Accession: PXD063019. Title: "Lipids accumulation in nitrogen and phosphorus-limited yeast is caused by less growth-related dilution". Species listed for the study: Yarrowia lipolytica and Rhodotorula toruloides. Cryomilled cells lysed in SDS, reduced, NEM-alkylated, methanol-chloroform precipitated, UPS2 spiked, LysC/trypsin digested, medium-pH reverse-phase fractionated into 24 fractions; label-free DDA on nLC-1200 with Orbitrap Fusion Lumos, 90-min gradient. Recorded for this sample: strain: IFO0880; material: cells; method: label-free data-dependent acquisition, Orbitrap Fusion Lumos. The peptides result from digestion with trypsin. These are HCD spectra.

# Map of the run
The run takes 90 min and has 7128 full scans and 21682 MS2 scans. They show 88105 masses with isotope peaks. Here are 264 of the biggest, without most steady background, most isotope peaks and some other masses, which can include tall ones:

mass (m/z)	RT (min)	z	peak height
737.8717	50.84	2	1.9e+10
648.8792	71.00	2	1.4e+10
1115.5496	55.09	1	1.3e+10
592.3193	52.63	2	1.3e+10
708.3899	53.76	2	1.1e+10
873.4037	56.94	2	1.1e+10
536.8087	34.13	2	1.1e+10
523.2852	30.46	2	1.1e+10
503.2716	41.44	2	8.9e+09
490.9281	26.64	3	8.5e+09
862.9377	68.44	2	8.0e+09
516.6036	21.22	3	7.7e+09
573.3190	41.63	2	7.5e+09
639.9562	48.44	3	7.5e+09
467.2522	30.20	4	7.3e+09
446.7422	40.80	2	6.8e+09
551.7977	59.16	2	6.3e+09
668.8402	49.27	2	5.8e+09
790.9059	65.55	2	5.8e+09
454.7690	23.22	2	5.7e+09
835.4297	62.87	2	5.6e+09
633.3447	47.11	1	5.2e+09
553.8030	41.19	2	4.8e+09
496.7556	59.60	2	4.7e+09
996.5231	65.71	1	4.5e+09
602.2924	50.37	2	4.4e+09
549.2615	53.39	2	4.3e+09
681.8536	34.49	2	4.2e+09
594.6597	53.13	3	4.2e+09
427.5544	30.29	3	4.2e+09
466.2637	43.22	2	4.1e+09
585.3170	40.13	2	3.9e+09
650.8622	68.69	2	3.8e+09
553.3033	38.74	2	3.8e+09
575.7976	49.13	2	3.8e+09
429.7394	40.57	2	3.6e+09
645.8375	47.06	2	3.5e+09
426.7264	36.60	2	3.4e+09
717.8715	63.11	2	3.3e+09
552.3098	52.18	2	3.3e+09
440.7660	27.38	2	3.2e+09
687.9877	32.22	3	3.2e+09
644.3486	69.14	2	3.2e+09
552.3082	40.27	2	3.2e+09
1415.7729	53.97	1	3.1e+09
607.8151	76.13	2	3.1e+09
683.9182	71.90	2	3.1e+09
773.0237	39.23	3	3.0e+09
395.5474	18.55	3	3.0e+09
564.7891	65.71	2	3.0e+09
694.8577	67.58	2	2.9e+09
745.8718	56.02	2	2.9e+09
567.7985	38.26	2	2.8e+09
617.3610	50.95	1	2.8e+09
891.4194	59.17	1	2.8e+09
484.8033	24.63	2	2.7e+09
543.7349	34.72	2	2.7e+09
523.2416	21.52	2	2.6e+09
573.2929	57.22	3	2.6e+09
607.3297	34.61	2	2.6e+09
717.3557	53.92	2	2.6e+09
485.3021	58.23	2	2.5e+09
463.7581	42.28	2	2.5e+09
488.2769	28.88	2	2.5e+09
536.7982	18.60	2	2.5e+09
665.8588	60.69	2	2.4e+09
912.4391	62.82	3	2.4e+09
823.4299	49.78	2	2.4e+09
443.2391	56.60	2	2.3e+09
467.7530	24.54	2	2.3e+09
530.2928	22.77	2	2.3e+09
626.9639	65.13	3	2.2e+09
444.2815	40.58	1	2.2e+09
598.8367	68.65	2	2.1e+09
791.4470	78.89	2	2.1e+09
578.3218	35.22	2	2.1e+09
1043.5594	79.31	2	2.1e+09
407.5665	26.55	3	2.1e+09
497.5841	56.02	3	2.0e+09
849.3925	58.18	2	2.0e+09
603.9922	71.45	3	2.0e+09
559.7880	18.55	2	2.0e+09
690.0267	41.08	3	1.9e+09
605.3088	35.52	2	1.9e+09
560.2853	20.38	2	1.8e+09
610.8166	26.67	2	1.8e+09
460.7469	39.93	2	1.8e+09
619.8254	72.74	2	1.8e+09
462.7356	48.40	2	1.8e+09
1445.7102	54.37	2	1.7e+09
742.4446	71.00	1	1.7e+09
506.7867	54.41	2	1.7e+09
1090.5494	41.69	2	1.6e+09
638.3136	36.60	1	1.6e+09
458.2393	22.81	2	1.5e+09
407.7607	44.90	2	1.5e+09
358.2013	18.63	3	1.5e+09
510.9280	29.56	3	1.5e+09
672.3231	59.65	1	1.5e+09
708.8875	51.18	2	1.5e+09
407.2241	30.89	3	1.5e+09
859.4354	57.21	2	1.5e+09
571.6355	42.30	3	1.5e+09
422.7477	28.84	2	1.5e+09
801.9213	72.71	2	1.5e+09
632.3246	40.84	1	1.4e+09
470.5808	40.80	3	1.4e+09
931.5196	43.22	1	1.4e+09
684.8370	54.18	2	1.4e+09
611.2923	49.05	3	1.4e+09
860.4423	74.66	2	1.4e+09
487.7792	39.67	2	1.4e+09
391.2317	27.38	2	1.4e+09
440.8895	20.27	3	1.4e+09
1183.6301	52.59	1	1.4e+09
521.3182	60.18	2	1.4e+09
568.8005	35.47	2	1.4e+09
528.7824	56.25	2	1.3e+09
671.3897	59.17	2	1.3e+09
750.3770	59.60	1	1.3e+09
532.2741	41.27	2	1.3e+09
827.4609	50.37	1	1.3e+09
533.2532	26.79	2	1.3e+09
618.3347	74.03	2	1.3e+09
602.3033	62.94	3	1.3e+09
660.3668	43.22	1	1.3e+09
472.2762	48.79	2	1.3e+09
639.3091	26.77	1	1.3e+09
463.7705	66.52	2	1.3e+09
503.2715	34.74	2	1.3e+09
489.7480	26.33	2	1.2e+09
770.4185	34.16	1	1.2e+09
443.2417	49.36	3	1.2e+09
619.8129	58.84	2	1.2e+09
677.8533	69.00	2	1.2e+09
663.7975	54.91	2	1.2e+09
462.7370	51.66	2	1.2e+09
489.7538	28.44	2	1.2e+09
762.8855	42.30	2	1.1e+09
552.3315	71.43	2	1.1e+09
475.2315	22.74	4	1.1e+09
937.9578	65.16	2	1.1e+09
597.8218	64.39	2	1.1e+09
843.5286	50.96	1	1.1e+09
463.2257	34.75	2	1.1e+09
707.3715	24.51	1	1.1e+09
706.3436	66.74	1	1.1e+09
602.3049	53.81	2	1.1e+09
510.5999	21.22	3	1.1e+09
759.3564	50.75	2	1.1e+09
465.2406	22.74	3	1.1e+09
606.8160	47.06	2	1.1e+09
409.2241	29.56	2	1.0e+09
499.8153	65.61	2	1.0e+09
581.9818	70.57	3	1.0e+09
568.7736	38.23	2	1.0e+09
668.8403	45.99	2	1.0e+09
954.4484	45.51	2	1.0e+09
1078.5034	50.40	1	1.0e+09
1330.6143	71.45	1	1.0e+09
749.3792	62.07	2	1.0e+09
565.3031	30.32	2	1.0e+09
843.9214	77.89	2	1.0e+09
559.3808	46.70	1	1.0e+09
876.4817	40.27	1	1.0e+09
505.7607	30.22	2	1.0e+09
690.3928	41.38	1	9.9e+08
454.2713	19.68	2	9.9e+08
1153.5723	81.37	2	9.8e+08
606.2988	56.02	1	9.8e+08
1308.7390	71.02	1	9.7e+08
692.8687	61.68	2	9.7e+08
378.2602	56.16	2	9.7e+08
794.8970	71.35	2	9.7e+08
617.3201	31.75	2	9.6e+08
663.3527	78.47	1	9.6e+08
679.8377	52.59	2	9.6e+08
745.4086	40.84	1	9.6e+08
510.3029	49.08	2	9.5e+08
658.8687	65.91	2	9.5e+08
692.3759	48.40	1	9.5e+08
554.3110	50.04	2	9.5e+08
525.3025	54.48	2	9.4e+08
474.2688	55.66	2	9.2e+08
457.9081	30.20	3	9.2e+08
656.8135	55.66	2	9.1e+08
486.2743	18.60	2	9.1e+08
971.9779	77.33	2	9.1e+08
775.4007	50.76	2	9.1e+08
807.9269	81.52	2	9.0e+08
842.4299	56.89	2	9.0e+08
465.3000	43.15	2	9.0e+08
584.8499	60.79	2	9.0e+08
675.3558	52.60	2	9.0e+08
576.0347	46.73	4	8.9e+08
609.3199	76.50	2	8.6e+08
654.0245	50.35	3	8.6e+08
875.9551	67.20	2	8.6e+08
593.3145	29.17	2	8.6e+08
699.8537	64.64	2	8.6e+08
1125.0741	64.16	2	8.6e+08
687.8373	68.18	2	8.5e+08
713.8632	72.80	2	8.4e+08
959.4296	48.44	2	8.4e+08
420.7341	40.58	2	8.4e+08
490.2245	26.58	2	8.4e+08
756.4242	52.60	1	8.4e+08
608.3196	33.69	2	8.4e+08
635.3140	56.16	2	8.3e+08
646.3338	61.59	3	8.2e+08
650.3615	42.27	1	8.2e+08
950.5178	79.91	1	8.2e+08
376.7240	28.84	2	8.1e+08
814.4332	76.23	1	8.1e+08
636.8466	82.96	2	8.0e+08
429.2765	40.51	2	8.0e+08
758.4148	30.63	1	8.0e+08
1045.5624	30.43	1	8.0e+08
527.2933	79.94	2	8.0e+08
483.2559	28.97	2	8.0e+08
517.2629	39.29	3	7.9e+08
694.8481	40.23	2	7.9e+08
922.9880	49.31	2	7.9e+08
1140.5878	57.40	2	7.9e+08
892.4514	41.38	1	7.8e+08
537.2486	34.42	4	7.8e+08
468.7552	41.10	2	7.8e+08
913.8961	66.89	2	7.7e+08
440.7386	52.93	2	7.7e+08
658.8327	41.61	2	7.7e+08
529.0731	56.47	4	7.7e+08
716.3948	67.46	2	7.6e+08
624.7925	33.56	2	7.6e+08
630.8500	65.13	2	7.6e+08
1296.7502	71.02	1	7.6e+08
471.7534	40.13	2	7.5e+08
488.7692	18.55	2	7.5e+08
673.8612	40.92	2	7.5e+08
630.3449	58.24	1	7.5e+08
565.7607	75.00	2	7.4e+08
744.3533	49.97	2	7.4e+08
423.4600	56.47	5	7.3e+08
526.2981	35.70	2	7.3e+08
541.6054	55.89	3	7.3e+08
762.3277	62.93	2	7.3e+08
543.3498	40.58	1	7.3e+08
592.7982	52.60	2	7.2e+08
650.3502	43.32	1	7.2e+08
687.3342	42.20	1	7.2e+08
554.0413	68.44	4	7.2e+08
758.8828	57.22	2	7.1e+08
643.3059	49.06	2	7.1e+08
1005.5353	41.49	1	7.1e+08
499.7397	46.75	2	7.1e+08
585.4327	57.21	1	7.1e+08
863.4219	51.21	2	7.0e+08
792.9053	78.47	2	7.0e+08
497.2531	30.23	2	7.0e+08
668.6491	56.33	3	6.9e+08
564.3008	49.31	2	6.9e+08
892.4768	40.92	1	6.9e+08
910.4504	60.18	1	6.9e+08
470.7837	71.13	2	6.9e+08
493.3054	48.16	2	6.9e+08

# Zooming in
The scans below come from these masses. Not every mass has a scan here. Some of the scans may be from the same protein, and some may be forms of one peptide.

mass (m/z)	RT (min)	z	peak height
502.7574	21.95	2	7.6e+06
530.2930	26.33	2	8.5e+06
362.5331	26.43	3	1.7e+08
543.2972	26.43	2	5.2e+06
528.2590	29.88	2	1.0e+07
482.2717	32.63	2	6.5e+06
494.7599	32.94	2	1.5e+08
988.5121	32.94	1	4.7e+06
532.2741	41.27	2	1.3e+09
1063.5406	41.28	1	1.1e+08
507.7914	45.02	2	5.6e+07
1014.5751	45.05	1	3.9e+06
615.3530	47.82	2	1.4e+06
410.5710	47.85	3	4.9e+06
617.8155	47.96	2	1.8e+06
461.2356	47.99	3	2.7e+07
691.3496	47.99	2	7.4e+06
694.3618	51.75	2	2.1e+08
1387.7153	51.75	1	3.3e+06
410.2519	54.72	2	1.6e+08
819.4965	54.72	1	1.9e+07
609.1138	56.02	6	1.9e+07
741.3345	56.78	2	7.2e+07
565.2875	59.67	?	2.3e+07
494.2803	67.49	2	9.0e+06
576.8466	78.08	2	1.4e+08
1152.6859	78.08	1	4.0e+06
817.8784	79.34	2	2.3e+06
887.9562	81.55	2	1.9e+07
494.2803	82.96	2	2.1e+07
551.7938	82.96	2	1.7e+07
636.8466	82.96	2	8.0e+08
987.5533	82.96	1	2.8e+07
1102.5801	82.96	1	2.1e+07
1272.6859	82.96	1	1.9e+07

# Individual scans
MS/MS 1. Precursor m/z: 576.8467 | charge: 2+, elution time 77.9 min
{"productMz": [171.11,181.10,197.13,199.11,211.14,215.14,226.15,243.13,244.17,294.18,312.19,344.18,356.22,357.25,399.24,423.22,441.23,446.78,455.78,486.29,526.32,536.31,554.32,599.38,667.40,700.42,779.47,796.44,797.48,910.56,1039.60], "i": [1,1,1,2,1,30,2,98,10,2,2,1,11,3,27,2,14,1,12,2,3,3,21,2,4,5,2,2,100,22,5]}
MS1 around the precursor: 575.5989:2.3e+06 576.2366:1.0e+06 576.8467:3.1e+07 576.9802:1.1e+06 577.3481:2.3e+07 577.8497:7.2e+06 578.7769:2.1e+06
Annotation: [(244.17, "y2"), (357.25, "y3"), (486.29, "y4"), (599.38, "y5"), (700.42, "y6"), (797.48, "y7"), (399.24, "y7 2+"), (910.56, "y8"), (455.78, "y8 2+"), (1039.60, "y9"), (243.13, "b2"), (356.22, "b3"), (554.32, "b5"), (667.40, "b6"), (796.44, "b7"), (226.15, "y2-H2O"), (779.47, "y7-H2O"), (446.78, "y8-H2O 2+"), (536.31, "b5-H2O"), (215.14, "a2"), (526.32, "a5"), (171.11, "internal PT-CO"), (181.10, "internal PT-H2O"), (199.11, "internal PT"), (211.14, "internal IP"), (294.18, "internal IPT-H2O"), (312.19, "internal IPT"), (344.18, "internal TLE"), (441.23, "internal EIPT")]
Top hit: LEIPTLEIPK
Conf.: very strong
Alternatives: nothing close
From: DNA-directed RNA polymerase (FGENESH: predicted gene_13.228, A0A0K3CPA8)

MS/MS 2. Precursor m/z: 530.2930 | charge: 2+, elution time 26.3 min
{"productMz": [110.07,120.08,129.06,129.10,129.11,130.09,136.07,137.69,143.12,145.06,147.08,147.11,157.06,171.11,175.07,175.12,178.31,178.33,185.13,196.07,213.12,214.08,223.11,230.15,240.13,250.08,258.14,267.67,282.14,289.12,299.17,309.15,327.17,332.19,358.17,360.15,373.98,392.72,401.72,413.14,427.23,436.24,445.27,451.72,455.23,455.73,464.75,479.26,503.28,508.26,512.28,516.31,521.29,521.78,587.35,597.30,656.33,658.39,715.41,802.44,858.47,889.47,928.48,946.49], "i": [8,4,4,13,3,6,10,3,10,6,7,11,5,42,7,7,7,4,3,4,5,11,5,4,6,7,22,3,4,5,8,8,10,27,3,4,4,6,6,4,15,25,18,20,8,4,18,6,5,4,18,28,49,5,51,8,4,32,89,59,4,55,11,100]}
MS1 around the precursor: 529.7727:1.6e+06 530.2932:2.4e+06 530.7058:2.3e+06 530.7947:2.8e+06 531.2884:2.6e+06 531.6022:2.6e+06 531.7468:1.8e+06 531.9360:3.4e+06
Annotation: [(147.11, "y1"), (332.19, "y3"), (445.27, "y4"), (516.31, "y5"), (587.35, "y6"), (658.39, "y7"), (715.41, "y8"), (802.44, "y9"), (401.72, "y9 2+"), (889.47, "y10"), (946.49, "y11"), (171.11, "b2"), (258.14, "b3"), (129.10, "y1-H2O"), (130.09, "y1-NH3"), (392.72, "y9-H2O 2+"), (436.24, "y10-H2O 2+"), (928.48, "y11-H2O"), (464.75, "y11-H2O 2+"), (240.13, "b3-H2O"), (327.17, "b4-H2O"), (455.23, "b6-H2O"), (597.30, "b8-H2O"), (143.12, "a2"), (230.15, "a3"), (521.29, "p-H2O 2+"), (521.78, "p-NH3 2+"), (129.06, "internal GA"), (145.06, "internal GS"), (147.08, "internal SS-CO"), (157.06, "internal SS-H2O"), (175.07, "internal SS"), (185.13, "internal AL"), (289.12, "internal GSSG"), (299.17, "internal LGQ")]
Top hit: LGSSGAAALGQK
Conf.: very strong
Alternatives: nothing close
From: Cytochrome P450 oxidoreductase (AAT19DRAFT_13796, A0A2T0A9U1)

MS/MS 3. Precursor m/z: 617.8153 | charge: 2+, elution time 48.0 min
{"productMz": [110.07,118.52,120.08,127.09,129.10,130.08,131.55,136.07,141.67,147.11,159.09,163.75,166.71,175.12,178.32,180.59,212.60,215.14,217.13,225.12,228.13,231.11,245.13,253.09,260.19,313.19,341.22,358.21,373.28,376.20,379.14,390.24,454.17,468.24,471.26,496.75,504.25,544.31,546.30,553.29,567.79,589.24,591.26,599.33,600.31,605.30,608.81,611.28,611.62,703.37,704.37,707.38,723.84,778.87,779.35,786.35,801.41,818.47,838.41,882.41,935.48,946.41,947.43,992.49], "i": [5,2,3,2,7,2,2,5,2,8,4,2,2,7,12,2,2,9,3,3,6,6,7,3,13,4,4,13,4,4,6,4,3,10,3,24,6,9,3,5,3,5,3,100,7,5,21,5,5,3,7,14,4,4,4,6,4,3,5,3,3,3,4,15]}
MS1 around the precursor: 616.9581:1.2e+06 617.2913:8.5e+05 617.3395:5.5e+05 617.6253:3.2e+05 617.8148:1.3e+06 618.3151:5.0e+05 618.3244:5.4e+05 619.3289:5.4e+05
Annotation: [(147.11, "y1"), (544.31, "y5"), (707.38, "y6"), (838.41, "y7"), (935.48, "y8"), (468.24, "y8 2+"), (992.49, "y9"), (496.75, "y9 2+"), (553.29, "y10 2+"), (129.10, "y1-H2O"), (130.08, "y1-NH3"), (225.12, "b2-H2O"), (215.14, "a2"), (608.81, "p-H2O 2+"), (136.07, "Imm-Y")]
Top hit: EIGPMYSGRPK
Conf.: very strong
Alternatives: nothing close
From: DNA primase (FGENESH: predicted gene_18.57, A0A0K3CSN8)

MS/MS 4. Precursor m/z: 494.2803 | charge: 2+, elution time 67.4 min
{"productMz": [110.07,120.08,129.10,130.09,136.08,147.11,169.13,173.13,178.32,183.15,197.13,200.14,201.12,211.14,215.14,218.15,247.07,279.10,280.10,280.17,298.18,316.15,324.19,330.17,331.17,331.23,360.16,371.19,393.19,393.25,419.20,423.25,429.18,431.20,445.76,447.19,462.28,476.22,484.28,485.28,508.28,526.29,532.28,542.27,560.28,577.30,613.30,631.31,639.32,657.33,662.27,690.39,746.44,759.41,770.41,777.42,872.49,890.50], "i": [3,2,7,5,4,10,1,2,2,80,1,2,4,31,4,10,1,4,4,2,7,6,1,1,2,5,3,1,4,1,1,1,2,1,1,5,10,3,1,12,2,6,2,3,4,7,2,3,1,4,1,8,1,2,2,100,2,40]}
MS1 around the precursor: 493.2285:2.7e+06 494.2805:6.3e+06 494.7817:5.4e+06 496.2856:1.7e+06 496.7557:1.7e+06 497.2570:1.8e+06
Annotation: [(147.11, "y1"), (218.15, "y2"), (331.23, "y3"), (462.28, "y4"), (577.30, "y5"), (690.39, "y6"), (777.42, "y7"), (890.50, "y8"), (445.76, "y8 2+"), (211.14, "b2"), (298.18, "b3"), (526.29, "b5"), (657.33, "b6"), (770.41, "b7"), (129.10, "y1-H2O"), (130.09, "y1-NH3"), (200.14, "y2-H2O"), (201.12, "y2-NH3"), (560.28, "y5-NH3"), (759.41, "y7-H2O"), (872.49, "y8-H2O"), (280.17, "b3-H2O"), (393.25, "b4-H2O"), (508.28, "b5-H2O"), (639.32, "b6-H2O"), (183.15, "a2"), (485.28, "p-H2O 2+"), (247.07, "internal DM"), (316.15, "internal SLD"), (360.16, "internal LDM"), (431.20, "internal DMLA"), (447.19, "internal SLDM")]
Top hit: PLSLDMLAK
Conf.: very strong
Alternatives: nothing close
From: T-complex protein 1 subunit zeta (AAT19DRAFT_10046, A0A2T0A1R3)

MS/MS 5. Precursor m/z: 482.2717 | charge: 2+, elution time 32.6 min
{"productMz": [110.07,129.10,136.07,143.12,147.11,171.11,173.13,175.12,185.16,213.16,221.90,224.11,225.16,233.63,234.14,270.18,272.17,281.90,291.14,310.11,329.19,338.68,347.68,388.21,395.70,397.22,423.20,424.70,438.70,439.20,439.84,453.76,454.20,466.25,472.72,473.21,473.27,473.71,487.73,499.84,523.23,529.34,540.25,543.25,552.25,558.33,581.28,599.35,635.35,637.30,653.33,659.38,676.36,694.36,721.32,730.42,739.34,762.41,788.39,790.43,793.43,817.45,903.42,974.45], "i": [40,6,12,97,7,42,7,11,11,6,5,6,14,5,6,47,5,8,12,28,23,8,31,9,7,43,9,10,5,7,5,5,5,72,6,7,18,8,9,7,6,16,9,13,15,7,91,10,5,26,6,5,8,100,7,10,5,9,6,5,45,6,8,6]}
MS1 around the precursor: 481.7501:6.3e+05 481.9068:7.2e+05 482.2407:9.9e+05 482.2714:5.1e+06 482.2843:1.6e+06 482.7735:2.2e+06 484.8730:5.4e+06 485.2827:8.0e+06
Annotation: [(175.12, "y1"), (272.17, "y2"), (329.19, "y3"), (466.25, "y4"), (233.63, "y4 2+"), (581.28, "y5"), (291.14, "y5 2+"), (694.36, "y6"), (347.68, "y6 2+"), (793.43, "y7"), (397.22, "y7 2+"), (453.76, "y8 2+"), (171.11, "b2"), (270.18, "b3"), (635.35, "b6"), (338.68, "y6-H2O 2+"), (388.21, "y7-H2O 2+"), (143.12, "a2"), (473.27, "p-H2O 2+"), (185.16, "internal LV-CO"), (213.16, "internal LV"), (310.11, "internal DHG"), (423.20, "internal LDHG"), (110.07, "Imm-H")]
Top hit: GLVLDHGPR
Conf.: very strong
Alternatives: nothing close
From: T-complex protein 1 subunit zeta (AAT19DRAFT_10046, A0A2T0A1R3)

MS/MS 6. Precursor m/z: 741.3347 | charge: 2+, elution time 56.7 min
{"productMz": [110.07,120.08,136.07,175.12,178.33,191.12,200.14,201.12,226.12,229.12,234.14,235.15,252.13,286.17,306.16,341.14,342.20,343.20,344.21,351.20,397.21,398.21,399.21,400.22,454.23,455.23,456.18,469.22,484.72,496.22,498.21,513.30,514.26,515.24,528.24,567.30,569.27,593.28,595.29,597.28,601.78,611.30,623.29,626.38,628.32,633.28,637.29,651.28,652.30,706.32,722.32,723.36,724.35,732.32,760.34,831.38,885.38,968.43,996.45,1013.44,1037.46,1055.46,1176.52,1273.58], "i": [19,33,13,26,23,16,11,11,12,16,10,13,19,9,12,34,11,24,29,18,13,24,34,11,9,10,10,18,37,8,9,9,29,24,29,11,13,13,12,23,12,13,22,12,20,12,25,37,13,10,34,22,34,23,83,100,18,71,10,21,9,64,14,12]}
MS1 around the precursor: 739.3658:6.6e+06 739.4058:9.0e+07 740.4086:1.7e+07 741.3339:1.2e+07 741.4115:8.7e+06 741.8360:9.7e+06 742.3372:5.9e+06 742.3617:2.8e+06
Annotation: [(175.12, "y1"), (306.16, "y2"), (469.22, "y3"), (597.28, "y4"), (760.34, "y5"), (831.38, "y6"), (968.43, "y7"), (484.72, "y7 2+"), (1055.46, "y8"), (528.24, "y8 2+"), (601.78, "y9 2+"), (1273.58, "y10"), (637.29, "y10 2+"), (651.28, "b6"), (722.32, "b7"), (885.38, "b8"), (1013.44, "b9"), (1176.52, "b10"), (1037.46, "y8-H2O"), (496.22, "b5-H2O"), (633.28, "b6-H2O"), (498.21, "b9-H2O 2+"), (252.13, "a3"), (623.29, "a6"), (732.32, "p-H2O 2+"), (110.07, "Imm-H"), (120.08, "Imm-F"), (136.07, "Imm-Y")]
Top hit: (pyro)-QPAFSHAYQYMR
Conf.: very strong
Alternatives: nothing close
From: DNA-directed RNA polymerase (FGENESH: predicted gene_13.228, A0A0K3CPA8)

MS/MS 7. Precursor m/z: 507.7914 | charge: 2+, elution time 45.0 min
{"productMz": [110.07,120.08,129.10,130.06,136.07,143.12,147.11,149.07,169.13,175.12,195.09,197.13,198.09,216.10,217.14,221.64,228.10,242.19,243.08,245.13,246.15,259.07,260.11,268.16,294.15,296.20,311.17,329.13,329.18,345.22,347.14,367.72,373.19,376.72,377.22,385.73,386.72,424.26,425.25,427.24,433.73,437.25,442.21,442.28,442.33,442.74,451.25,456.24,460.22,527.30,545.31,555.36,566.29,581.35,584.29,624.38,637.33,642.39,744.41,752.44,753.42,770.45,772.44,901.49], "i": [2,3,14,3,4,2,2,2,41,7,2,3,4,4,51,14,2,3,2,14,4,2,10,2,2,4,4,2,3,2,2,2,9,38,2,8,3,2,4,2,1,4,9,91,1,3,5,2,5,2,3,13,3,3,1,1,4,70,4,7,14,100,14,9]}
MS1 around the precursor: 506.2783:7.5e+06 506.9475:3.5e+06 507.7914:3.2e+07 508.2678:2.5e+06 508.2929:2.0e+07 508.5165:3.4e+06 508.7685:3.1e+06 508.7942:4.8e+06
Annotation: [(175.12, "y1"), (246.15, "y2"), (345.22, "y3"), (442.28, "y4"), (221.64, "y4 2+"), (555.36, "y5"), (642.39, "y6"), (770.45, "y7"), (385.73, "y7 2+"), (901.49, "y8"), (451.25, "y8 2+"), (245.13, "b2"), (373.19, "b3"), (460.22, "b4"), (425.25, "y4-NH3"), (624.38, "y6-H2O"), (752.44, "y7-H2O"), (753.42, "y7-NH3"), (376.72, "y7-H2O 2+"), (377.22, "y7-NH3 2+"), (442.74, "y8-NH3 2+"), (442.21, "b4-H2O"), (217.14, "a2"), (169.13, "internal PV-CO"), (197.13, "internal PV"), (198.09, "internal QS-H2O"), (216.10, "internal QS"), (260.11, "internal MQ"), (268.16, "internal PVA"), (311.17, "internal QSI-H2O"), (329.13, "internal MQS-H2O"), (329.18, "internal QSI"), (347.14, "internal MQS")]
Top hit: LMQSIPVAR
Conf.: very strong
Alternatives: nothing close
From: Putative glycerol-3-phosphate O-acyltransferase (FGENESH: predicted gene_7.308, A0A0K3CHG4)

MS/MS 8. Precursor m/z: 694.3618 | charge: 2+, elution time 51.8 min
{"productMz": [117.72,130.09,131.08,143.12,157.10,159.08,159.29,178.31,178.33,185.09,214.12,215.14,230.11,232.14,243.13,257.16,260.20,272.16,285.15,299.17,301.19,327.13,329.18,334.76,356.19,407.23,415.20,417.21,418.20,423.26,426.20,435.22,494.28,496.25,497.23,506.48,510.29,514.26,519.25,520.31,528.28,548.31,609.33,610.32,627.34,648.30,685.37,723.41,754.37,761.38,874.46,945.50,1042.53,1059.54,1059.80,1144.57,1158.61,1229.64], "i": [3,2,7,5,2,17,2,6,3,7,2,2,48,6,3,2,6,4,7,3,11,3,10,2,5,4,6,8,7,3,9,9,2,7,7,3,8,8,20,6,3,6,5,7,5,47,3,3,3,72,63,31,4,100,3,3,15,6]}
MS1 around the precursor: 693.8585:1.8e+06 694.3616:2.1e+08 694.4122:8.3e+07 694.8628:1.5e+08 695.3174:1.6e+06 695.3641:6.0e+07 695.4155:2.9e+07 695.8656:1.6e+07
Annotation: [(232.14, "y2"), (418.20, "y4"), (519.25, "y5"), (648.30, "y6"), (761.38, "y7"), (874.46, "y8"), (945.50, "y9"), (1059.54, "y10"), (1158.61, "y11"), (1229.64, "y12"), (159.08, "b2"), (230.11, "b3"), (329.18, "b4"), (514.26, "b6"), (627.34, "b7"), (1042.53, "y10-NH3"), (426.20, "b5-NH3"), (496.25, "b6-H2O"), (497.23, "b6-NH3"), (609.33, "b7-H2O"), (610.32, "b7-NH3"), (131.08, "a2"), (301.19, "a4"), (214.12, "internal VN"), (243.13, "internal IE"), (285.15, "internal AVN"), (356.19, "internal AAVN")]
Top hit: SAAVNALIETGEGR
Conf.: very strong
Alternatives: nothing close
From: DNA-directed RNA polymerase (FGENESH: predicted gene_13.228, A0A0K3CPA8)

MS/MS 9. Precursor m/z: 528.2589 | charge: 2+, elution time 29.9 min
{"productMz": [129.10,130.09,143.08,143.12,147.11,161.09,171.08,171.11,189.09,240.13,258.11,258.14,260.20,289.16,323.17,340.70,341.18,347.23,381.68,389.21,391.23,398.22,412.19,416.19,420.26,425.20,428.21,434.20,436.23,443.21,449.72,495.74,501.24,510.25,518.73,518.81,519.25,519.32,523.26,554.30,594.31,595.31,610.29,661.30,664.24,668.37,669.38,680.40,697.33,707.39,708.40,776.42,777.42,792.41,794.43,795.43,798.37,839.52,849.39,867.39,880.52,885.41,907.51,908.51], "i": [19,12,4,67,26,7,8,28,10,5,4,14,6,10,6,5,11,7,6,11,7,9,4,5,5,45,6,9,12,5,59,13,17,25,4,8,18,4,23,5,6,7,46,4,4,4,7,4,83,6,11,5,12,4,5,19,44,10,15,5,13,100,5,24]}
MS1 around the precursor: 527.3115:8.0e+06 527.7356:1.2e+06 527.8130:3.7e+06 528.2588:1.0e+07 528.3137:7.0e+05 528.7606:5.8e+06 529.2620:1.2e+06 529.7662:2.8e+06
Annotation: [(289.16, "y3"), (436.23, "y4"), (523.26, "y5"), (610.29, "y6"), (697.33, "y7"), (798.37, "y8"), (885.41, "y9"), (443.21, "y9 2+"), (171.11, "b2"), (258.14, "b3"), (867.39, "y9-H2O"), (434.20, "y9-H2O 2+"), (240.13, "b3-H2O"), (341.18, "b4-H2O"), (428.21, "b5-H2O"), (143.12, "a2"), (519.25, "p-H2O 2+"), (161.09, "internal ST-CO"), (171.08, "internal ST-H2O"), (189.09, "internal ST")]
Top hit: GLSTSSSFGGR
Conf.: very strong
Alternatives: nothing close
From: Uncharacterized protein (FGENESH: predicted gene_2.347, A0A0K3C9L1)

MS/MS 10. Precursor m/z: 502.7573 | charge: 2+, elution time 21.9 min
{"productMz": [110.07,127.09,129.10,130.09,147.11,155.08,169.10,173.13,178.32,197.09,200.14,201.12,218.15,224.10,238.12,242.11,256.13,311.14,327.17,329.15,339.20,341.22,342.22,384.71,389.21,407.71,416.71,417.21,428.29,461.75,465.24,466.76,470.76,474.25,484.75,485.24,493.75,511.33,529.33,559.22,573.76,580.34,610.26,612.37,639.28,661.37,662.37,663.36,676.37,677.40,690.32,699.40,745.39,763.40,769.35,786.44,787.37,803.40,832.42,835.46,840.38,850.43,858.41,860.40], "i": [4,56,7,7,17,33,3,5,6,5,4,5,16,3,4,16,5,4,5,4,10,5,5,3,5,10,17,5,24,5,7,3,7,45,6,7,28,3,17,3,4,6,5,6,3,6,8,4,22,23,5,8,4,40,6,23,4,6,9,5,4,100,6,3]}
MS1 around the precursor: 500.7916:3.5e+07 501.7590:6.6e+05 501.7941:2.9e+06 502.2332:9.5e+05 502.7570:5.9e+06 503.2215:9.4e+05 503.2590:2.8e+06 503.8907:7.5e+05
Annotation: [(147.11, "y1"), (218.15, "y2"), (428.29, "y4"), (529.33, "y5"), (676.37, "y6"), (763.40, "y7"), (850.43, "y8"), (474.25, "y9 2+"), (155.08, "b2"), (242.11, "b3"), (329.15, "b4"), (787.37, "b8"), (858.41, "b9"), (129.10, "y1-H2O"), (130.09, "y1-NH3"), (200.14, "y2-H2O"), (201.12, "y2-NH3"), (511.33, "y5-H2O"), (612.37, "y6-CH4SO"), (699.40, "y7-CH4SO"), (745.39, "y7-H2O"), (786.44, "y8-CH4SO"), (832.42, "y8-H2O"), (416.71, "y8-H2O 2+"), (417.21, "y8-NH3 2+"), (465.24, "y9-H2O 2+"), (224.10, "b3-H2O"), (311.14, "b4-H2O"), (559.22, "b6-H2O"), (769.35, "b8-H2O"), (840.38, "b9-H2O"), (127.09, "a2"), (470.76, "p-CH4SO 2+"), (493.75, "p-H2O 2+")]
Top hit: GPSSM(ox)TPLAK
Conf.: very strong
Alternatives: nothing close
From: Proteophosphoglycan ppg4 (FGENESH: predicted gene_9.214, A0A0K3CK07)

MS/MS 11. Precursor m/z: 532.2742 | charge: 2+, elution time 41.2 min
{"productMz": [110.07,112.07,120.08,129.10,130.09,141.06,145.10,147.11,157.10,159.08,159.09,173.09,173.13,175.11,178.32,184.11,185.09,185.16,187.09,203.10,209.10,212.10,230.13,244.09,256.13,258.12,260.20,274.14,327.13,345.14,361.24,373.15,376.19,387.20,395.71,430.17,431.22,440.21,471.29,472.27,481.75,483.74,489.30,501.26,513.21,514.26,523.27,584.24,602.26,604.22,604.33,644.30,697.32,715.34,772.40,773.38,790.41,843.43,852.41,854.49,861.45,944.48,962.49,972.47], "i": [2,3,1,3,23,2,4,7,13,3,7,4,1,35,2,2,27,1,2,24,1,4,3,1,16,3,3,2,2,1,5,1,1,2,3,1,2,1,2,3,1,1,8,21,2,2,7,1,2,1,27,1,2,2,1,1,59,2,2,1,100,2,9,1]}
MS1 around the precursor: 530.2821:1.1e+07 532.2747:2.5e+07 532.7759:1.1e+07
Annotation: [(147.11, "y1"), (260.20, "y2"), (361.24, "y3"), (489.30, "y4"), (604.33, "y5"), (790.41, "y6"), (395.71, "y6 2+"), (861.45, "y7"), (431.22, "y7 2+"), (962.49, "y8"), (481.75, "y8 2+"), (203.10, "b2"), (274.14, "b3"), (129.10, "y1-H2O"), (130.09, "y1-NH3"), (471.29, "y4-H2O"), (472.27, "y4-NH3"), (772.40, "y6-H2O"), (773.38, "y6-NH3"), (387.20, "y6-NH3 2+"), (843.43, "y7-H2O"), (944.48, "y8-H2O"), (185.09, "b2-H2O"), (256.13, "b3-H2O"), (175.11, "a2"), (523.27, "p-H2O 2+"), (145.10, "internal TA-CO"), (173.09, "internal TA"), (230.13, "internal AW-CO"), (244.09, "internal DQ"), (258.12, "internal AW"), (327.13, "internal DQT-H2O"), (345.14, "internal DQT"), (373.15, "internal AWD"), (430.17, "internal WDQ"), (159.09, "Imm-W")]
Top hit: TTAWDQTLK
Conf.: very strong
Alternatives: nothing close
From: RNA recognition motif-type RNA-binding protein (AAT19DRAFT_14009, A0A2T0AAF8)

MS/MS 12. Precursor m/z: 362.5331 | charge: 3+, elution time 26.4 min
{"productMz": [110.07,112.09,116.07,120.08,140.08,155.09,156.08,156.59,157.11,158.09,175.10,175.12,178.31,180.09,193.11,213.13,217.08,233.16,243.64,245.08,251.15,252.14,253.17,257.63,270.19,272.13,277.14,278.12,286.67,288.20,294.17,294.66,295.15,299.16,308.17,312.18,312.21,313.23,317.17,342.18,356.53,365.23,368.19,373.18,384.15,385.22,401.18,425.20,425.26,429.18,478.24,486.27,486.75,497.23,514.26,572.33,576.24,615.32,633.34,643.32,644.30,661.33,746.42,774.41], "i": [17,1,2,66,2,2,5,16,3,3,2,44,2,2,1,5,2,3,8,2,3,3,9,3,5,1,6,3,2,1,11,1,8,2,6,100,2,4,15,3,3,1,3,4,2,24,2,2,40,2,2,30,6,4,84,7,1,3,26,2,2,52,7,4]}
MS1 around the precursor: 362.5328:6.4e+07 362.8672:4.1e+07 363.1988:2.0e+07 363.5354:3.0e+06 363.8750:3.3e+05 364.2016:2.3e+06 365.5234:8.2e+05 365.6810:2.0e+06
Annotation: [(175.12, "y1"), (312.18, "y2"), (156.59, "y2 2+"), (425.26, "y3"), (213.13, "y3 2+"), (572.33, "y4"), (286.67, "y4 2+"), (486.75, "y7 2+"), (270.19, "b2"), (385.22, "b3"), (193.11, "b3 2+"), (514.26, "b4"), (257.63, "b4 2+"), (661.33, "b5"), (774.41, "b6"), (157.11, "y1-H2O"), (158.09, "y1-NH3"), (294.17, "y2-H2O"), (295.15, "y2-NH3"), (342.18, "y5-H2O 2+"), (478.24, "y7-NH3 2+"), (253.17, "b2-NH3"), (368.19, "b3-NH3"), (497.23, "b4-NH3"), (643.32, "b5-H2O"), (644.30, "b5-NH3"), (486.27, "a4"), (633.34, "a5"), (746.42, "a6"), (356.53, "p-H2O 3+"), (217.08, "internal DE-CO"), (245.08, "internal DE"), (251.15, "internal IH"), (272.13, "internal RD"), (401.18, "internal RDE"), (110.07, "Imm-H"), (112.09, "Imm-R-NH3"), (120.08, "Imm-F")]
Top hit: LRDEFIHR
Conf.: very strong
Alternatives: nothing close
From: DNA-directed RNA polymerase (FGENESH: predicted gene_13.228, A0A0K3CPA8)

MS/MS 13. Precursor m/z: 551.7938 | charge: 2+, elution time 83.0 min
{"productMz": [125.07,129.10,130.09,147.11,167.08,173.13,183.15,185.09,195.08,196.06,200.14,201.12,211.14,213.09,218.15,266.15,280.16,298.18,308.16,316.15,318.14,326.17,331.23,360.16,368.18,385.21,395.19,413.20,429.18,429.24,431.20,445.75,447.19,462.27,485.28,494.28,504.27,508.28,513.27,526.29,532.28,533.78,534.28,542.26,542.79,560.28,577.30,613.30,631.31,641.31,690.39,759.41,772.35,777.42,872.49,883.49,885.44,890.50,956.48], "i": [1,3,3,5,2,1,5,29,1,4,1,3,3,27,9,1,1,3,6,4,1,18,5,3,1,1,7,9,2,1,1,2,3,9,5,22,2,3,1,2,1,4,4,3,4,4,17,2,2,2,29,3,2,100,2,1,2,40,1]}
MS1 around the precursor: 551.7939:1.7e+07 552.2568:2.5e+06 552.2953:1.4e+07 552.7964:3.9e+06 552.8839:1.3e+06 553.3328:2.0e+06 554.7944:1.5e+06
Compared with scan 4, the neutral mass is about 115.03 Da heavier. Shared peaks include that scan's y2, y3, y4, y5, y6, y7, y8 and y8 2+. Shifted by that mass: scan 4's b2 to 326.17 (b3 here), b3 to 413.20 (b4 here), b5 to 641.31 (b6 here), b6 to 772.35 (b7 here), b7 to 885.44 (b8 here).
Annotation: [(147.11, "y1"), (218.15, "y2"), (331.23, "y3"), (462.27, "y4"), (577.30, "y5"), (690.39, "y6"), (777.42, "y7"), (890.50, "y8"), (445.75, "y8 2+"), (494.28, "y9 2+"), (213.09, "b2"), (326.17, "b3"), (413.20, "b4"), (526.29, "b5"), (641.31, "b6"), (772.35, "b7"), (885.44, "b8"), (956.48, "b9"), (129.10, "y1-H2O"), (130.09, "y1-NH3"), (200.14, "y2-H2O"), (201.12, "y2-NH3"), (560.28, "y5-NH3"), (759.41, "y7-H2O"), (872.49, "y8-H2O"), (485.28, "y9-H2O 2+"), (195.08, "b2-H2O"), (308.16, "b3-H2O"), (395.19, "b4-H2O"), (508.28, "b5-H2O"), (185.09, "a2"), (298.18, "a3"), (385.21, "a4"), (542.79, "p-H2O 2+"), (183.15, "internal PL-CO"), (211.14, "internal PL"), (316.15, "internal SLD"), (360.16, "internal LDM"), (429.24, "internal LSLD"), (431.20, "internal DMLA"), (447.19, "internal SLDM")]
Top hit: DPLSLDMLAK
Conf.: very strong
Alternatives: nothing close
From: T-complex protein 1 subunit zeta (AAT19DRAFT_10046, A0A2T0A1R3)

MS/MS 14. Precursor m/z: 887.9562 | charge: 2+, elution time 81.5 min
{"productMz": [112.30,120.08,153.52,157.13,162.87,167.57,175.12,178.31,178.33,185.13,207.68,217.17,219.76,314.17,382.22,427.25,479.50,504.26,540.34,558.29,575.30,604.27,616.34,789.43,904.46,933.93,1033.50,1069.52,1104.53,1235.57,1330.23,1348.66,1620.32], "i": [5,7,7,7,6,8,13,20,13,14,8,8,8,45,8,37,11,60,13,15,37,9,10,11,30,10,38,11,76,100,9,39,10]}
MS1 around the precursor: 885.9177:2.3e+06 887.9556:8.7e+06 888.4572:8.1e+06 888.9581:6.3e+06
Annotation: [(175.12, "y1"), (504.26, "y4"), (575.30, "y5"), (789.43, "y7"), (904.46, "y8"), (1033.50, "y9"), (1104.53, "y10"), (1235.57, "y11"), (1348.66, "y12"), (185.13, "b2"), (314.17, "b3"), (427.25, "b4"), (540.34, "b5"), (1069.52, "b10-H2O"), (157.13, "a2")]
Top hit: IAELLMAEDTIAPMTR
Conf.: very strong
Alternatives: nothing close
From: RNA recognition motif-type RNA-binding protein (AAT19DRAFT_14009, A0A2T0AAF8)

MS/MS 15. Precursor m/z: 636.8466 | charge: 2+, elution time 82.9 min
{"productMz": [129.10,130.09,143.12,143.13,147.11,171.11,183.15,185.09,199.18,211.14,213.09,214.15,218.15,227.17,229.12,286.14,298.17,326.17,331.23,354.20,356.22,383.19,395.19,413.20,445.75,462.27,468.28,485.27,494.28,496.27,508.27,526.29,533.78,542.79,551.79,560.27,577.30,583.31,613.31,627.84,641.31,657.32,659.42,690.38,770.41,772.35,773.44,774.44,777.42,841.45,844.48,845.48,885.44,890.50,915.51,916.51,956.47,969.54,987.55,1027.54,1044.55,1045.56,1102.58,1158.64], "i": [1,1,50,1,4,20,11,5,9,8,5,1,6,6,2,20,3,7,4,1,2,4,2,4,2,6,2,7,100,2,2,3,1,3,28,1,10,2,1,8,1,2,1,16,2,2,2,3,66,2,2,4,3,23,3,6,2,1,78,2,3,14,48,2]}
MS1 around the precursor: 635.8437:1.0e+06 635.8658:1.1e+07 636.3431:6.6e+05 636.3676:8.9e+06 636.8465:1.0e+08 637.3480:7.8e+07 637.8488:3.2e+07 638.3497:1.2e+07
Compared with scan 13, this peptide measures about 170.11 Da heavier. The two peak together, so the shorter may have broken off the longer in the ion source. The peaks in common include scan 13's y3, y4, y5, y6, y7, y8, y8 2+ and y9 2+. Shifted by that mass: that scan's b2 to 383.19 (b4 here), b3 to 496.27 (b5 here), b4 to 583.31 (b6 here).
Annotation: [(147.11, "y1"), (218.15, "y2"), (331.23, "y3"), (462.27, "y4"), (577.30, "y5"), (690.38, "y6"), (777.42, "y7"), (890.50, "y8"), (445.75, "y8 2+"), (987.55, "y9"), (494.28, "y9 2+"), (1102.58, "y10"), (551.79, "y10 2+"), (171.11, "b2"), (286.14, "b3"), (383.19, "b4"), (496.27, "b5"), (583.31, "b6"), (129.10, "y1-H2O"), (130.09, "y1-NH3"), (560.27, "y5-NH3"), (969.54, "y9-H2O"), (485.27, "y9-H2O 2+"), (542.79, "y10-H2O 2+"), (143.12, "a2"), (468.28, "a5"), (627.84, "p-H2O 2+"), (183.15, "internal PL-CO"), (185.09, "internal DP-CO"), (211.14, "internal PL"), (213.09, "internal DP"), (229.12, "internal ID"), (298.17, "internal PLS"), (326.17, "internal IDP"), (413.20, "internal DPLS"), (526.29, "internal PLSLD"), (657.32, "internal PLSLDM")]
Top hit: GIDPLSLDMLAK
Conf.: very strong
Alternatives: nothing close
From: T-complex protein 1 subunit zeta (AAT19DRAFT_10046, A0A2T0A1R3)

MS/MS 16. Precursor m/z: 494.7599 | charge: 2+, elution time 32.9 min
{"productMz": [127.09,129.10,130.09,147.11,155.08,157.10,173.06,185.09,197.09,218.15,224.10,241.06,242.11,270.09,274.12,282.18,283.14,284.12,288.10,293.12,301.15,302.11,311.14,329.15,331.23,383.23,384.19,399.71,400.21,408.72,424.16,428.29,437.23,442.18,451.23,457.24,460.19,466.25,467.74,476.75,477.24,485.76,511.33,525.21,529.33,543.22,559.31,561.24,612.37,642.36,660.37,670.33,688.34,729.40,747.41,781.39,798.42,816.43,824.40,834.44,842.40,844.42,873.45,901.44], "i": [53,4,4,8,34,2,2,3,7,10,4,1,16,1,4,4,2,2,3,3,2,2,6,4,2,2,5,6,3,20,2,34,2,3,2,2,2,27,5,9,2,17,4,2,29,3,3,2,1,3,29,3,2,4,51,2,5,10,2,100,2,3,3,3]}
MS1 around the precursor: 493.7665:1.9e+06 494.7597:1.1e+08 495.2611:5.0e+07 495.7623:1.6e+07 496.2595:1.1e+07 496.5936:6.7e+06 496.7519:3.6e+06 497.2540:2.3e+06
Relative to scan 10, the neutral mass is about 15.99 Da lighter. Recurring here: scan 10's b2, b3, b4, y1, y2, y4 and y5. Moved by the same mass, divided by the ion's charge: that scan's b9 to 842.40, y6 to 660.37, y7 to 747.41, y8 to 834.44, y9 2+ to 466.25.
Annotation: [(147.11, "y1"), (218.15, "y2"), (331.23, "y3"), (428.29, "y4"), (529.33, "y5"), (660.37, "y6"), (747.41, "y7"), (834.44, "y8"), (466.25, "y9 2+"), (155.08, "b2"), (242.11, "b3"), (329.15, "b4"), (460.19, "b5"), (561.24, "b6"), (842.40, "b9"), (129.10, "y1-H2O"), (130.09, "y1-NH3"), (511.33, "y5-H2O"), (642.36, "y6-H2O"), (729.40, "y7-H2O"), (816.43, "y8-H2O"), (408.72, "y8-H2O 2+"), (457.24, "y9-H2O 2+"), (224.10, "b3-H2O"), (311.14, "b4-H2O"), (442.18, "b5-H2O"), (543.22, "b6-H2O"), (824.40, "b9-H2O"), (127.09, "a2"), (301.15, "a4"), (485.76, "p-H2O 2+"), (157.10, "internal PS-CO"), (185.09, "internal PS"), (282.18, "internal PLA"), (383.23, "internal TPLA")]
Top hit: GPSSMTPLAK
Conf.: very strong
Alternatives: nothing close
From: Proteophosphoglycan ppg4 (FGENESH: predicted gene_9.214, A0A0K3CK07)

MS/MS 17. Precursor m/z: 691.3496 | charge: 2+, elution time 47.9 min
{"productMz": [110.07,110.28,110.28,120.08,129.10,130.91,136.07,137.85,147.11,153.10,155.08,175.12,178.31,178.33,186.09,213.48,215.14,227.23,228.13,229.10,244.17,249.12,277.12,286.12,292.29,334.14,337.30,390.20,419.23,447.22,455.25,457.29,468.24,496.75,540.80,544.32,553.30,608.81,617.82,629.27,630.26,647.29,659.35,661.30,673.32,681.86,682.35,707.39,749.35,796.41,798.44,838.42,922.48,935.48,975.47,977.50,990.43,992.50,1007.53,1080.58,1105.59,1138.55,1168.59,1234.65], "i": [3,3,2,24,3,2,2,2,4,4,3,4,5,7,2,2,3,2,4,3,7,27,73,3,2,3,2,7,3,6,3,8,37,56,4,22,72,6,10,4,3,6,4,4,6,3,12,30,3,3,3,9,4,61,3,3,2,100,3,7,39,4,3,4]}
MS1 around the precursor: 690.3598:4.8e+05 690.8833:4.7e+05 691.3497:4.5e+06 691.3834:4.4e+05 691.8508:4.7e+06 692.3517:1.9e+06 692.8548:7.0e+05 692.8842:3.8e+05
Compared with scan 3, this peptide measures about 147.07 Da heavier. The two peak together, so the shorter may have broken off the longer in the ion source. Shared peaks include scan 3's y5, y6, y7, y8, y8 2+, y9, y9 2+ and y10 2+.
Annotation: [(147.11, "y1"), (244.17, "y2"), (457.29, "y4"), (544.32, "y5"), (707.39, "y6"), (838.42, "y7"), (935.48, "y8"), (468.24, "y8 2+"), (992.50, "y9"), (496.75, "y9 2+"), (1105.59, "y10"), (553.30, "y10 2+"), (617.82, "y11 2+"), (277.12, "b2"), (390.20, "b3"), (447.22, "b4"), (1138.55, "b10"), (129.10, "y1-H2O"), (975.47, "y9-NH3"), (608.81, "y11-H2O 2+"), (249.12, "a2"), (682.35, "p-H2O 2+"), (155.08, "internal GP"), (229.10, "internal PM"), (286.12, "internal GPM"), (120.08, "Imm-F"), (136.07, "Imm-Y")]
Top hit: FEIGPMYSGRPK
Conf.: very strong
Alternatives: nothing close
From: DNA primase (FGENESH: predicted gene_18.57, A0A0K3CSN8)

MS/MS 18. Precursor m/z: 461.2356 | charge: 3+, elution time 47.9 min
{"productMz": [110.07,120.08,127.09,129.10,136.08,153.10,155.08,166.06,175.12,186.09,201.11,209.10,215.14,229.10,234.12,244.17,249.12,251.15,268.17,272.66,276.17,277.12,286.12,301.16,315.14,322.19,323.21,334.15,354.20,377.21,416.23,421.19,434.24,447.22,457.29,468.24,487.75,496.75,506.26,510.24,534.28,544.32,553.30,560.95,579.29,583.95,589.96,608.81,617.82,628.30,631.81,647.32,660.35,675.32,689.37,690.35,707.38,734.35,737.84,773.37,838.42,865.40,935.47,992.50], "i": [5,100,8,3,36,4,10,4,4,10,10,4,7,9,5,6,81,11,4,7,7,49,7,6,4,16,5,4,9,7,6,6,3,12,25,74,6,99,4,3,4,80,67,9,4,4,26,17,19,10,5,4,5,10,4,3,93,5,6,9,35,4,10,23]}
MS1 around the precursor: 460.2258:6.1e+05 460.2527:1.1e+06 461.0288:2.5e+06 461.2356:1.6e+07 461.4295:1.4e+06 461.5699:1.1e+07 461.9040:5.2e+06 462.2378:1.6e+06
Same neutral mass as scan 17, in a different charge state and at about the same time. The peaks in common include that scan's y6, y7, y8, y8 2+, y9, y9 2+, y10 2+ and y11 2+.
Annotation: [(244.17, "y2"), (457.29, "y4"), (544.32, "y5"), (272.66, "y5 2+"), (707.38, "y6"), (354.20, "y6 2+"), (838.42, "y7"), (935.47, "y8"), (468.24, "y8 2+"), (992.50, "y9"), (496.75, "y9 2+"), (553.30, "y10 2+"), (617.82, "y11 2+"), (277.12, "b2"), (447.22, "b4"), (675.32, "b6"), (129.10, "y1-H2O"), (689.37, "y6-H2O"), (690.35, "y6-NH3"), (487.75, "y9-H2O 2+"), (608.81, "y11-H2O 2+"), (249.12, "a2"), (647.32, "a6"), (127.09, "internal GP-CO"), (155.08, "internal GP"), (201.11, "internal PM-CO"), (229.10, "internal PM"), (268.17, "internal IGP"), (286.12, "internal GPM"), (301.16, "internal SGR"), (120.08, "Imm-F"), (136.08, "Imm-Y")]
Top hit: FEIGPMYSGRPK
Conf.: very strong
Alternatives: nothing close
From: DNA primase (FGENESH: predicted gene_18.57, A0A0K3CSN8)

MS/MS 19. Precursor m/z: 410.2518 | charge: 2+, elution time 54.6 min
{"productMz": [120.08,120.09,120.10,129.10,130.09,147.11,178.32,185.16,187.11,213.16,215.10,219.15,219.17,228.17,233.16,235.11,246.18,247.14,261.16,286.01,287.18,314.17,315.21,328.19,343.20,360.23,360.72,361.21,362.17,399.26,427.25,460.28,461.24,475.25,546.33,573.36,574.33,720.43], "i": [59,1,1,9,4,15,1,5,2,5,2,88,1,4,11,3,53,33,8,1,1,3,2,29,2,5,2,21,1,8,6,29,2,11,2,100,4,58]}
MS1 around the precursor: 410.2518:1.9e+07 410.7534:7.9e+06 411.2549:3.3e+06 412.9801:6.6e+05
Annotation: [(147.11, "y1"), (246.18, "y2"), (573.36, "y5"), (287.18, "y5 2+"), (720.43, "y6"), (360.72, "y6 2+"), (247.14, "b2"), (362.17, "b3"), (475.25, "b4"), (129.10, "y1-H2O"), (130.09, "y1-NH3"), (228.17, "y2-H2O"), (219.15, "a2"), (185.16, "internal IV-CO"), (213.16, "internal IV"), (328.19, "internal DIV"), (427.25, "internal DIVV"), (120.08, "Imm-F")]
Top hit: VFDIVVK
Conf.: very strong
Alternatives: nothing close
From: a variant or close relative of DNA-directed RNA polymerase (FGENESH: predicted gene_13.228, A0A0K3CPA8)

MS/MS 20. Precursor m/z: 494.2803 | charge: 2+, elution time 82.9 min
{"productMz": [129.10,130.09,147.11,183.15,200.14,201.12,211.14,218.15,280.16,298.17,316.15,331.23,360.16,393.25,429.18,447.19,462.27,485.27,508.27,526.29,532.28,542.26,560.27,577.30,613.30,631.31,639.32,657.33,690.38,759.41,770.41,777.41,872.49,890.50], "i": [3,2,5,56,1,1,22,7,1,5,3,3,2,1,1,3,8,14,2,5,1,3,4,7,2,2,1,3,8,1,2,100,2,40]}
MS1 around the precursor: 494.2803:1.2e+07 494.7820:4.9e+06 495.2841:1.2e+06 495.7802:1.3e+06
Same precursor as scan 4, but 16 min later. Shared peaks include that scan's y1, y2, y3, y4, y5, y6, y7 and y8.
Annotation: [(147.11, "y1"), (218.15, "y2"), (331.23, "y3"), (462.27, "y4"), (577.30, "y5"), (690.38, "y6"), (777.41, "y7"), (890.50, "y8"), (211.14, "b2"), (298.17, "b3"), (526.29, "b5"), (657.33, "b6"), (770.41, "b7"), (129.10, "y1-H2O"), (130.09, "y1-NH3"), (200.14, "y2-H2O"), (201.12, "y2-NH3"), (560.27, "y5-NH3"), (759.41, "y7-H2O"), (872.49, "y8-H2O"), (280.16, "b3-H2O"), (393.25, "b4-H2O"), (508.27, "b5-H2O"), (639.32, "b6-H2O"), (183.15, "a2"), (485.27, "p-H2O 2+"), (316.15, "internal SLD"), (360.16, "internal LDM"), (447.19, "internal SLDM")]
Top hit: PLSLDMLAK
Conf.: very strong
Alternatives: nothing close
From: T-complex protein 1 subunit zeta (AAT19DRAFT_10046, A0A2T0A1R3)

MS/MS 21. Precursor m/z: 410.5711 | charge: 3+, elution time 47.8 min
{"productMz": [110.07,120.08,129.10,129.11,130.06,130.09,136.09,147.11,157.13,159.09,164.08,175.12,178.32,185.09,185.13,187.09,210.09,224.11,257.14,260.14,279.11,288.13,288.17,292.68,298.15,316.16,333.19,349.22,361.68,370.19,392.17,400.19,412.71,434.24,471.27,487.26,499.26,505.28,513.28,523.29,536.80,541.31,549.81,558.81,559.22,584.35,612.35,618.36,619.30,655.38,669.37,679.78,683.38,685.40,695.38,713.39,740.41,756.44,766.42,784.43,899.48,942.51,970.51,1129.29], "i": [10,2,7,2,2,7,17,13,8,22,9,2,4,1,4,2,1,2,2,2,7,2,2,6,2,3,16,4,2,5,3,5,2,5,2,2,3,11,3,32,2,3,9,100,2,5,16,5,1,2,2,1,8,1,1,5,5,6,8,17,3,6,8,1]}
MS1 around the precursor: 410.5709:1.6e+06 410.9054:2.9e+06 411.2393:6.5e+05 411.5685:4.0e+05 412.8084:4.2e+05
Annotation: [(147.11, "y1"), (333.19, "y2"), (434.24, "y3"), (505.28, "y4"), (618.36, "y5"), (523.29, "y9 2+"), (558.81, "y10 2+"), (185.13, "b2"), (513.28, "b5"), (257.14, "b5 2+"), (612.35, "b6"), (129.10, "y1-H2O"), (130.09, "y1-NH3"), (316.16, "y2-NH3"), (487.26, "y4-H2O"), (549.81, "y10-H2O 2+"), (157.13, "a2"), (584.35, "a6"), (260.14, "internal TW-CO"), (288.13, "internal TW"), (400.19, "internal AGRD"), (159.09, "Imm-W")]
Top hit: IAGRDVLATWK
Conf.: very strong
Alternatives: nothing close
From: Putative glycerol-3-phosphate O-acyltransferase (FGENESH: predicted gene_7.308, A0A0K3CHG4)

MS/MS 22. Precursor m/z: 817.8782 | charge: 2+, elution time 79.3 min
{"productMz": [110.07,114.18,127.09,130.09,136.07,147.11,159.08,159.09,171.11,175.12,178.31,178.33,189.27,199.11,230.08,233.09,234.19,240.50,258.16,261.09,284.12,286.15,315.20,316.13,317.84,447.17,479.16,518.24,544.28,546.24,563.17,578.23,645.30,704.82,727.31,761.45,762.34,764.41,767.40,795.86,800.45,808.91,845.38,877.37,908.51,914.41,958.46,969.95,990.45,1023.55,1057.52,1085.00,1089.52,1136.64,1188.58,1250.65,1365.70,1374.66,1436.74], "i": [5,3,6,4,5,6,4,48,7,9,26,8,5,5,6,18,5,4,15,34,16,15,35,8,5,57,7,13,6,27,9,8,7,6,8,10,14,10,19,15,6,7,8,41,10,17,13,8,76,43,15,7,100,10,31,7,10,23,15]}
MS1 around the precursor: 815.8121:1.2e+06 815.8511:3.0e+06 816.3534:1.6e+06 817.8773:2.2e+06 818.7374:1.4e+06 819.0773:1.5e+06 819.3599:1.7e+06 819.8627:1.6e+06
Annotation: [(147.11, "y1"), (315.20, "y3"), (762.34, "y6"), (877.37, "y7"), (990.45, "y8"), (1089.52, "y9"), (1188.58, "y10"), (1374.66, "y11"), (261.09, "b2"), (447.17, "b3"), (546.24, "b4"), (645.30, "b5"), (130.09, "y1-NH3"), (233.09, "a2"), (518.24, "a4"), (230.08, "internal ND"), (258.16, "internal WV-CO"), (284.12, "internal DPA"), (286.15, "internal WV"), (316.13, "internal EW"), (563.17, "internal DW(diox)ND"), (159.09, "Imm-W")]
Top hit: MEWVVIDW(diox)NDPAK
Conf.: strong
Alternatives: nothing close
From: BY PROTMAP: gi|472584306|gb|EMS21900.1| diamine N-acetyltransferase [Rhodosporidium toruloides NP11] gi|647395360|emb|CDR36702.1| RHTO0S02e05798g1_1 [Rhodosporidium toruloides] (FGENESH: predicted gene_8.308, A0A0K3CIX0)

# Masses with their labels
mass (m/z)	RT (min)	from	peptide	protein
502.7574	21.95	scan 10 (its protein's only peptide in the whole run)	GPSSM(ox)TPLAK	Proteophosphoglycan ppg4 (A0A0K3CK07) (rests on one peptide)
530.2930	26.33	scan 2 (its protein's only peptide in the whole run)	LGSSGAAALGQK	Cytochrome P450 oxidoreductase (A0A2T0A9U1) (rests on one peptide)
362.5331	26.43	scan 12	LRDEFIHR	DNA-directed RNA polymerase (A0A0K3CPA8)
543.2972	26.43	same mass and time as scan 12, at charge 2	LRDEFIHR	DNA-directed RNA polymerase (A0A0K3CPA8)
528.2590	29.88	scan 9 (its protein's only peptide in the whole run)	GLSTSSSFGGR	Uncharacterized protein (A0A0K3C9L1) (rests on one peptide)
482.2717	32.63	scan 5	GLVLDHGPR	T-complex protein 1 subunit zeta (A0A2T0A1R3)
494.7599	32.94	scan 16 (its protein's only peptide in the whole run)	GPSSMTPLAK	Proteophosphoglycan ppg4 (A0A0K3CK07) (rests on one peptide)
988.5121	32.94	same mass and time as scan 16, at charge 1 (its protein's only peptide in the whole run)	GPSSMTPLAK	Proteophosphoglycan ppg4 (A0A0K3CK07) (rests on one peptide)
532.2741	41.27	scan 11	TTAWDQTLK	RNA recognition motif-type RNA-binding protein (A0A2T0AAF8)
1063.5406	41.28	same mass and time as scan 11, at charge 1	TTAWDQTLK	RNA recognition motif-type RNA-binding protein (A0A2T0AAF8)
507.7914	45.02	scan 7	LMQSIPVAR	Putative glycerol-3-phosphate O-acyltransferase (A0A0K3CHG4)
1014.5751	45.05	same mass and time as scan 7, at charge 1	LMQSIPVAR	Putative glycerol-3-phosphate O-acyltransferase (A0A0K3CHG4)
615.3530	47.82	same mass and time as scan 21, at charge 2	IAGRDVLATWK	Putative glycerol-3-phosphate O-acyltransferase (A0A0K3CHG4)
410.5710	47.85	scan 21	IAGRDVLATWK	Putative glycerol-3-phosphate O-acyltransferase (A0A0K3CHG4)
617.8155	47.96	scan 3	EIGPMYSGRPK	DNA primase (A0A0K3CSN8)
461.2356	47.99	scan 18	FEIGPMYSGRPK	DNA primase (A0A0K3CSN8)
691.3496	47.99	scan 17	FEIGPMYSGRPK	DNA primase (A0A0K3CSN8)
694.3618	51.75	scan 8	SAAVNALIETGEGR	DNA-directed RNA polymerase (A0A0K3CPA8)
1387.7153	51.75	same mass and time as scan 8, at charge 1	SAAVNALIETGEGR	DNA-directed RNA polymerase (A0A0K3CPA8)
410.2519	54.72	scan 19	VFDIVVK	a variant or close relative of DNA-directed RNA polymerase (A0A0K3CPA8)
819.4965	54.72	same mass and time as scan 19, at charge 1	VFDIVVK	a variant or close relative of DNA-directed RNA polymerase (A0A0K3CPA8)
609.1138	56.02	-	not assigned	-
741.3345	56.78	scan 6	(pyro)-QPAFSHAYQYMR	DNA-directed RNA polymerase (A0A0K3CPA8)
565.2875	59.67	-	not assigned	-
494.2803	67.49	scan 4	PLSLDMLAK	T-complex protein 1 subunit zeta (A0A2T0A1R3)
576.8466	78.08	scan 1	LEIPTLEIPK	DNA-directed RNA polymerase (A0A0K3CPA8)
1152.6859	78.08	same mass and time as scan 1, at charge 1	LEIPTLEIPK	DNA-directed RNA polymerase (A0A0K3CPA8)
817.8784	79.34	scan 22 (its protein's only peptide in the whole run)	MEWVVIDW(diox)NDPAK	BY PROTMAP: gi|472584306|gb|EMS21900.1| diamine N-acetyltransferase [Rhodosporidium toruloides NP11] gi|647395360|emb|CDR36702.1| RHTO0S02e05798g1_1 [Rhodosporidium toruloides] (A0A0K3CIX0) (rests on one peptide)
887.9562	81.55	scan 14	IAELLMAEDTIAPMTR	RNA recognition motif-type RNA-binding protein (A0A2T0AAF8)
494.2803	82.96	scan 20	PLSLDMLAK	T-complex protein 1 subunit zeta (A0A2T0A1R3)
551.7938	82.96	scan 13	DPLSLDMLAK	T-complex protein 1 subunit zeta (A0A2T0A1R3)
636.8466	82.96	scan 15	GIDPLSLDMLAK	T-complex protein 1 subunit zeta (A0A2T0A1R3)
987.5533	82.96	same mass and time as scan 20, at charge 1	PLSLDMLAK	T-complex protein 1 subunit zeta (A0A2T0A1R3)
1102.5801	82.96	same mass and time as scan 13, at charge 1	DPLSLDMLAK	T-complex protein 1 subunit zeta (A0A2T0A1R3)
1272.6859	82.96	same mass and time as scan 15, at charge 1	GIDPLSLDMLAK	T-complex protein 1 subunit zeta (A0A2T0A1R3)

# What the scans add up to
- Scans 1, 6, 8, 12 and 19: 5 peptides of DNA-directed RNA polymerase (FGENESH: predicted gene_13.228, A0A0K3CPA8) or of its close relatives.
- Scans 3, 17 and 18: 2 peptides of DNA primase (FGENESH: predicted gene_18.57, A0A0K3CSN8). These scans cover residues 117-128 of its 452 residues.
- Scans 4, 5, 13, 15 and 20: 4 peptides of T-complex protein 1 subunit zeta (AAT19DRAFT_10046, A0A2T0A1R3). These scans cover residues 227-235 and 324-335 of its 568 residues.
- Scans 7 and 21: 2 peptides of Putative glycerol-3-phosphate O-acyltransferase (FGENESH: predicted gene_7.308, A0A0K3CHG4). These scans cover residues 263-271 and 617-627 of its 906 residues.
- Scans 11 and 14: 2 peptides of RNA recognition motif-type RNA-binding protein (AAT19DRAFT_14009, A0A2T0AAF8). These scans cover residues 164-179 and 307-315 of its 366 residues.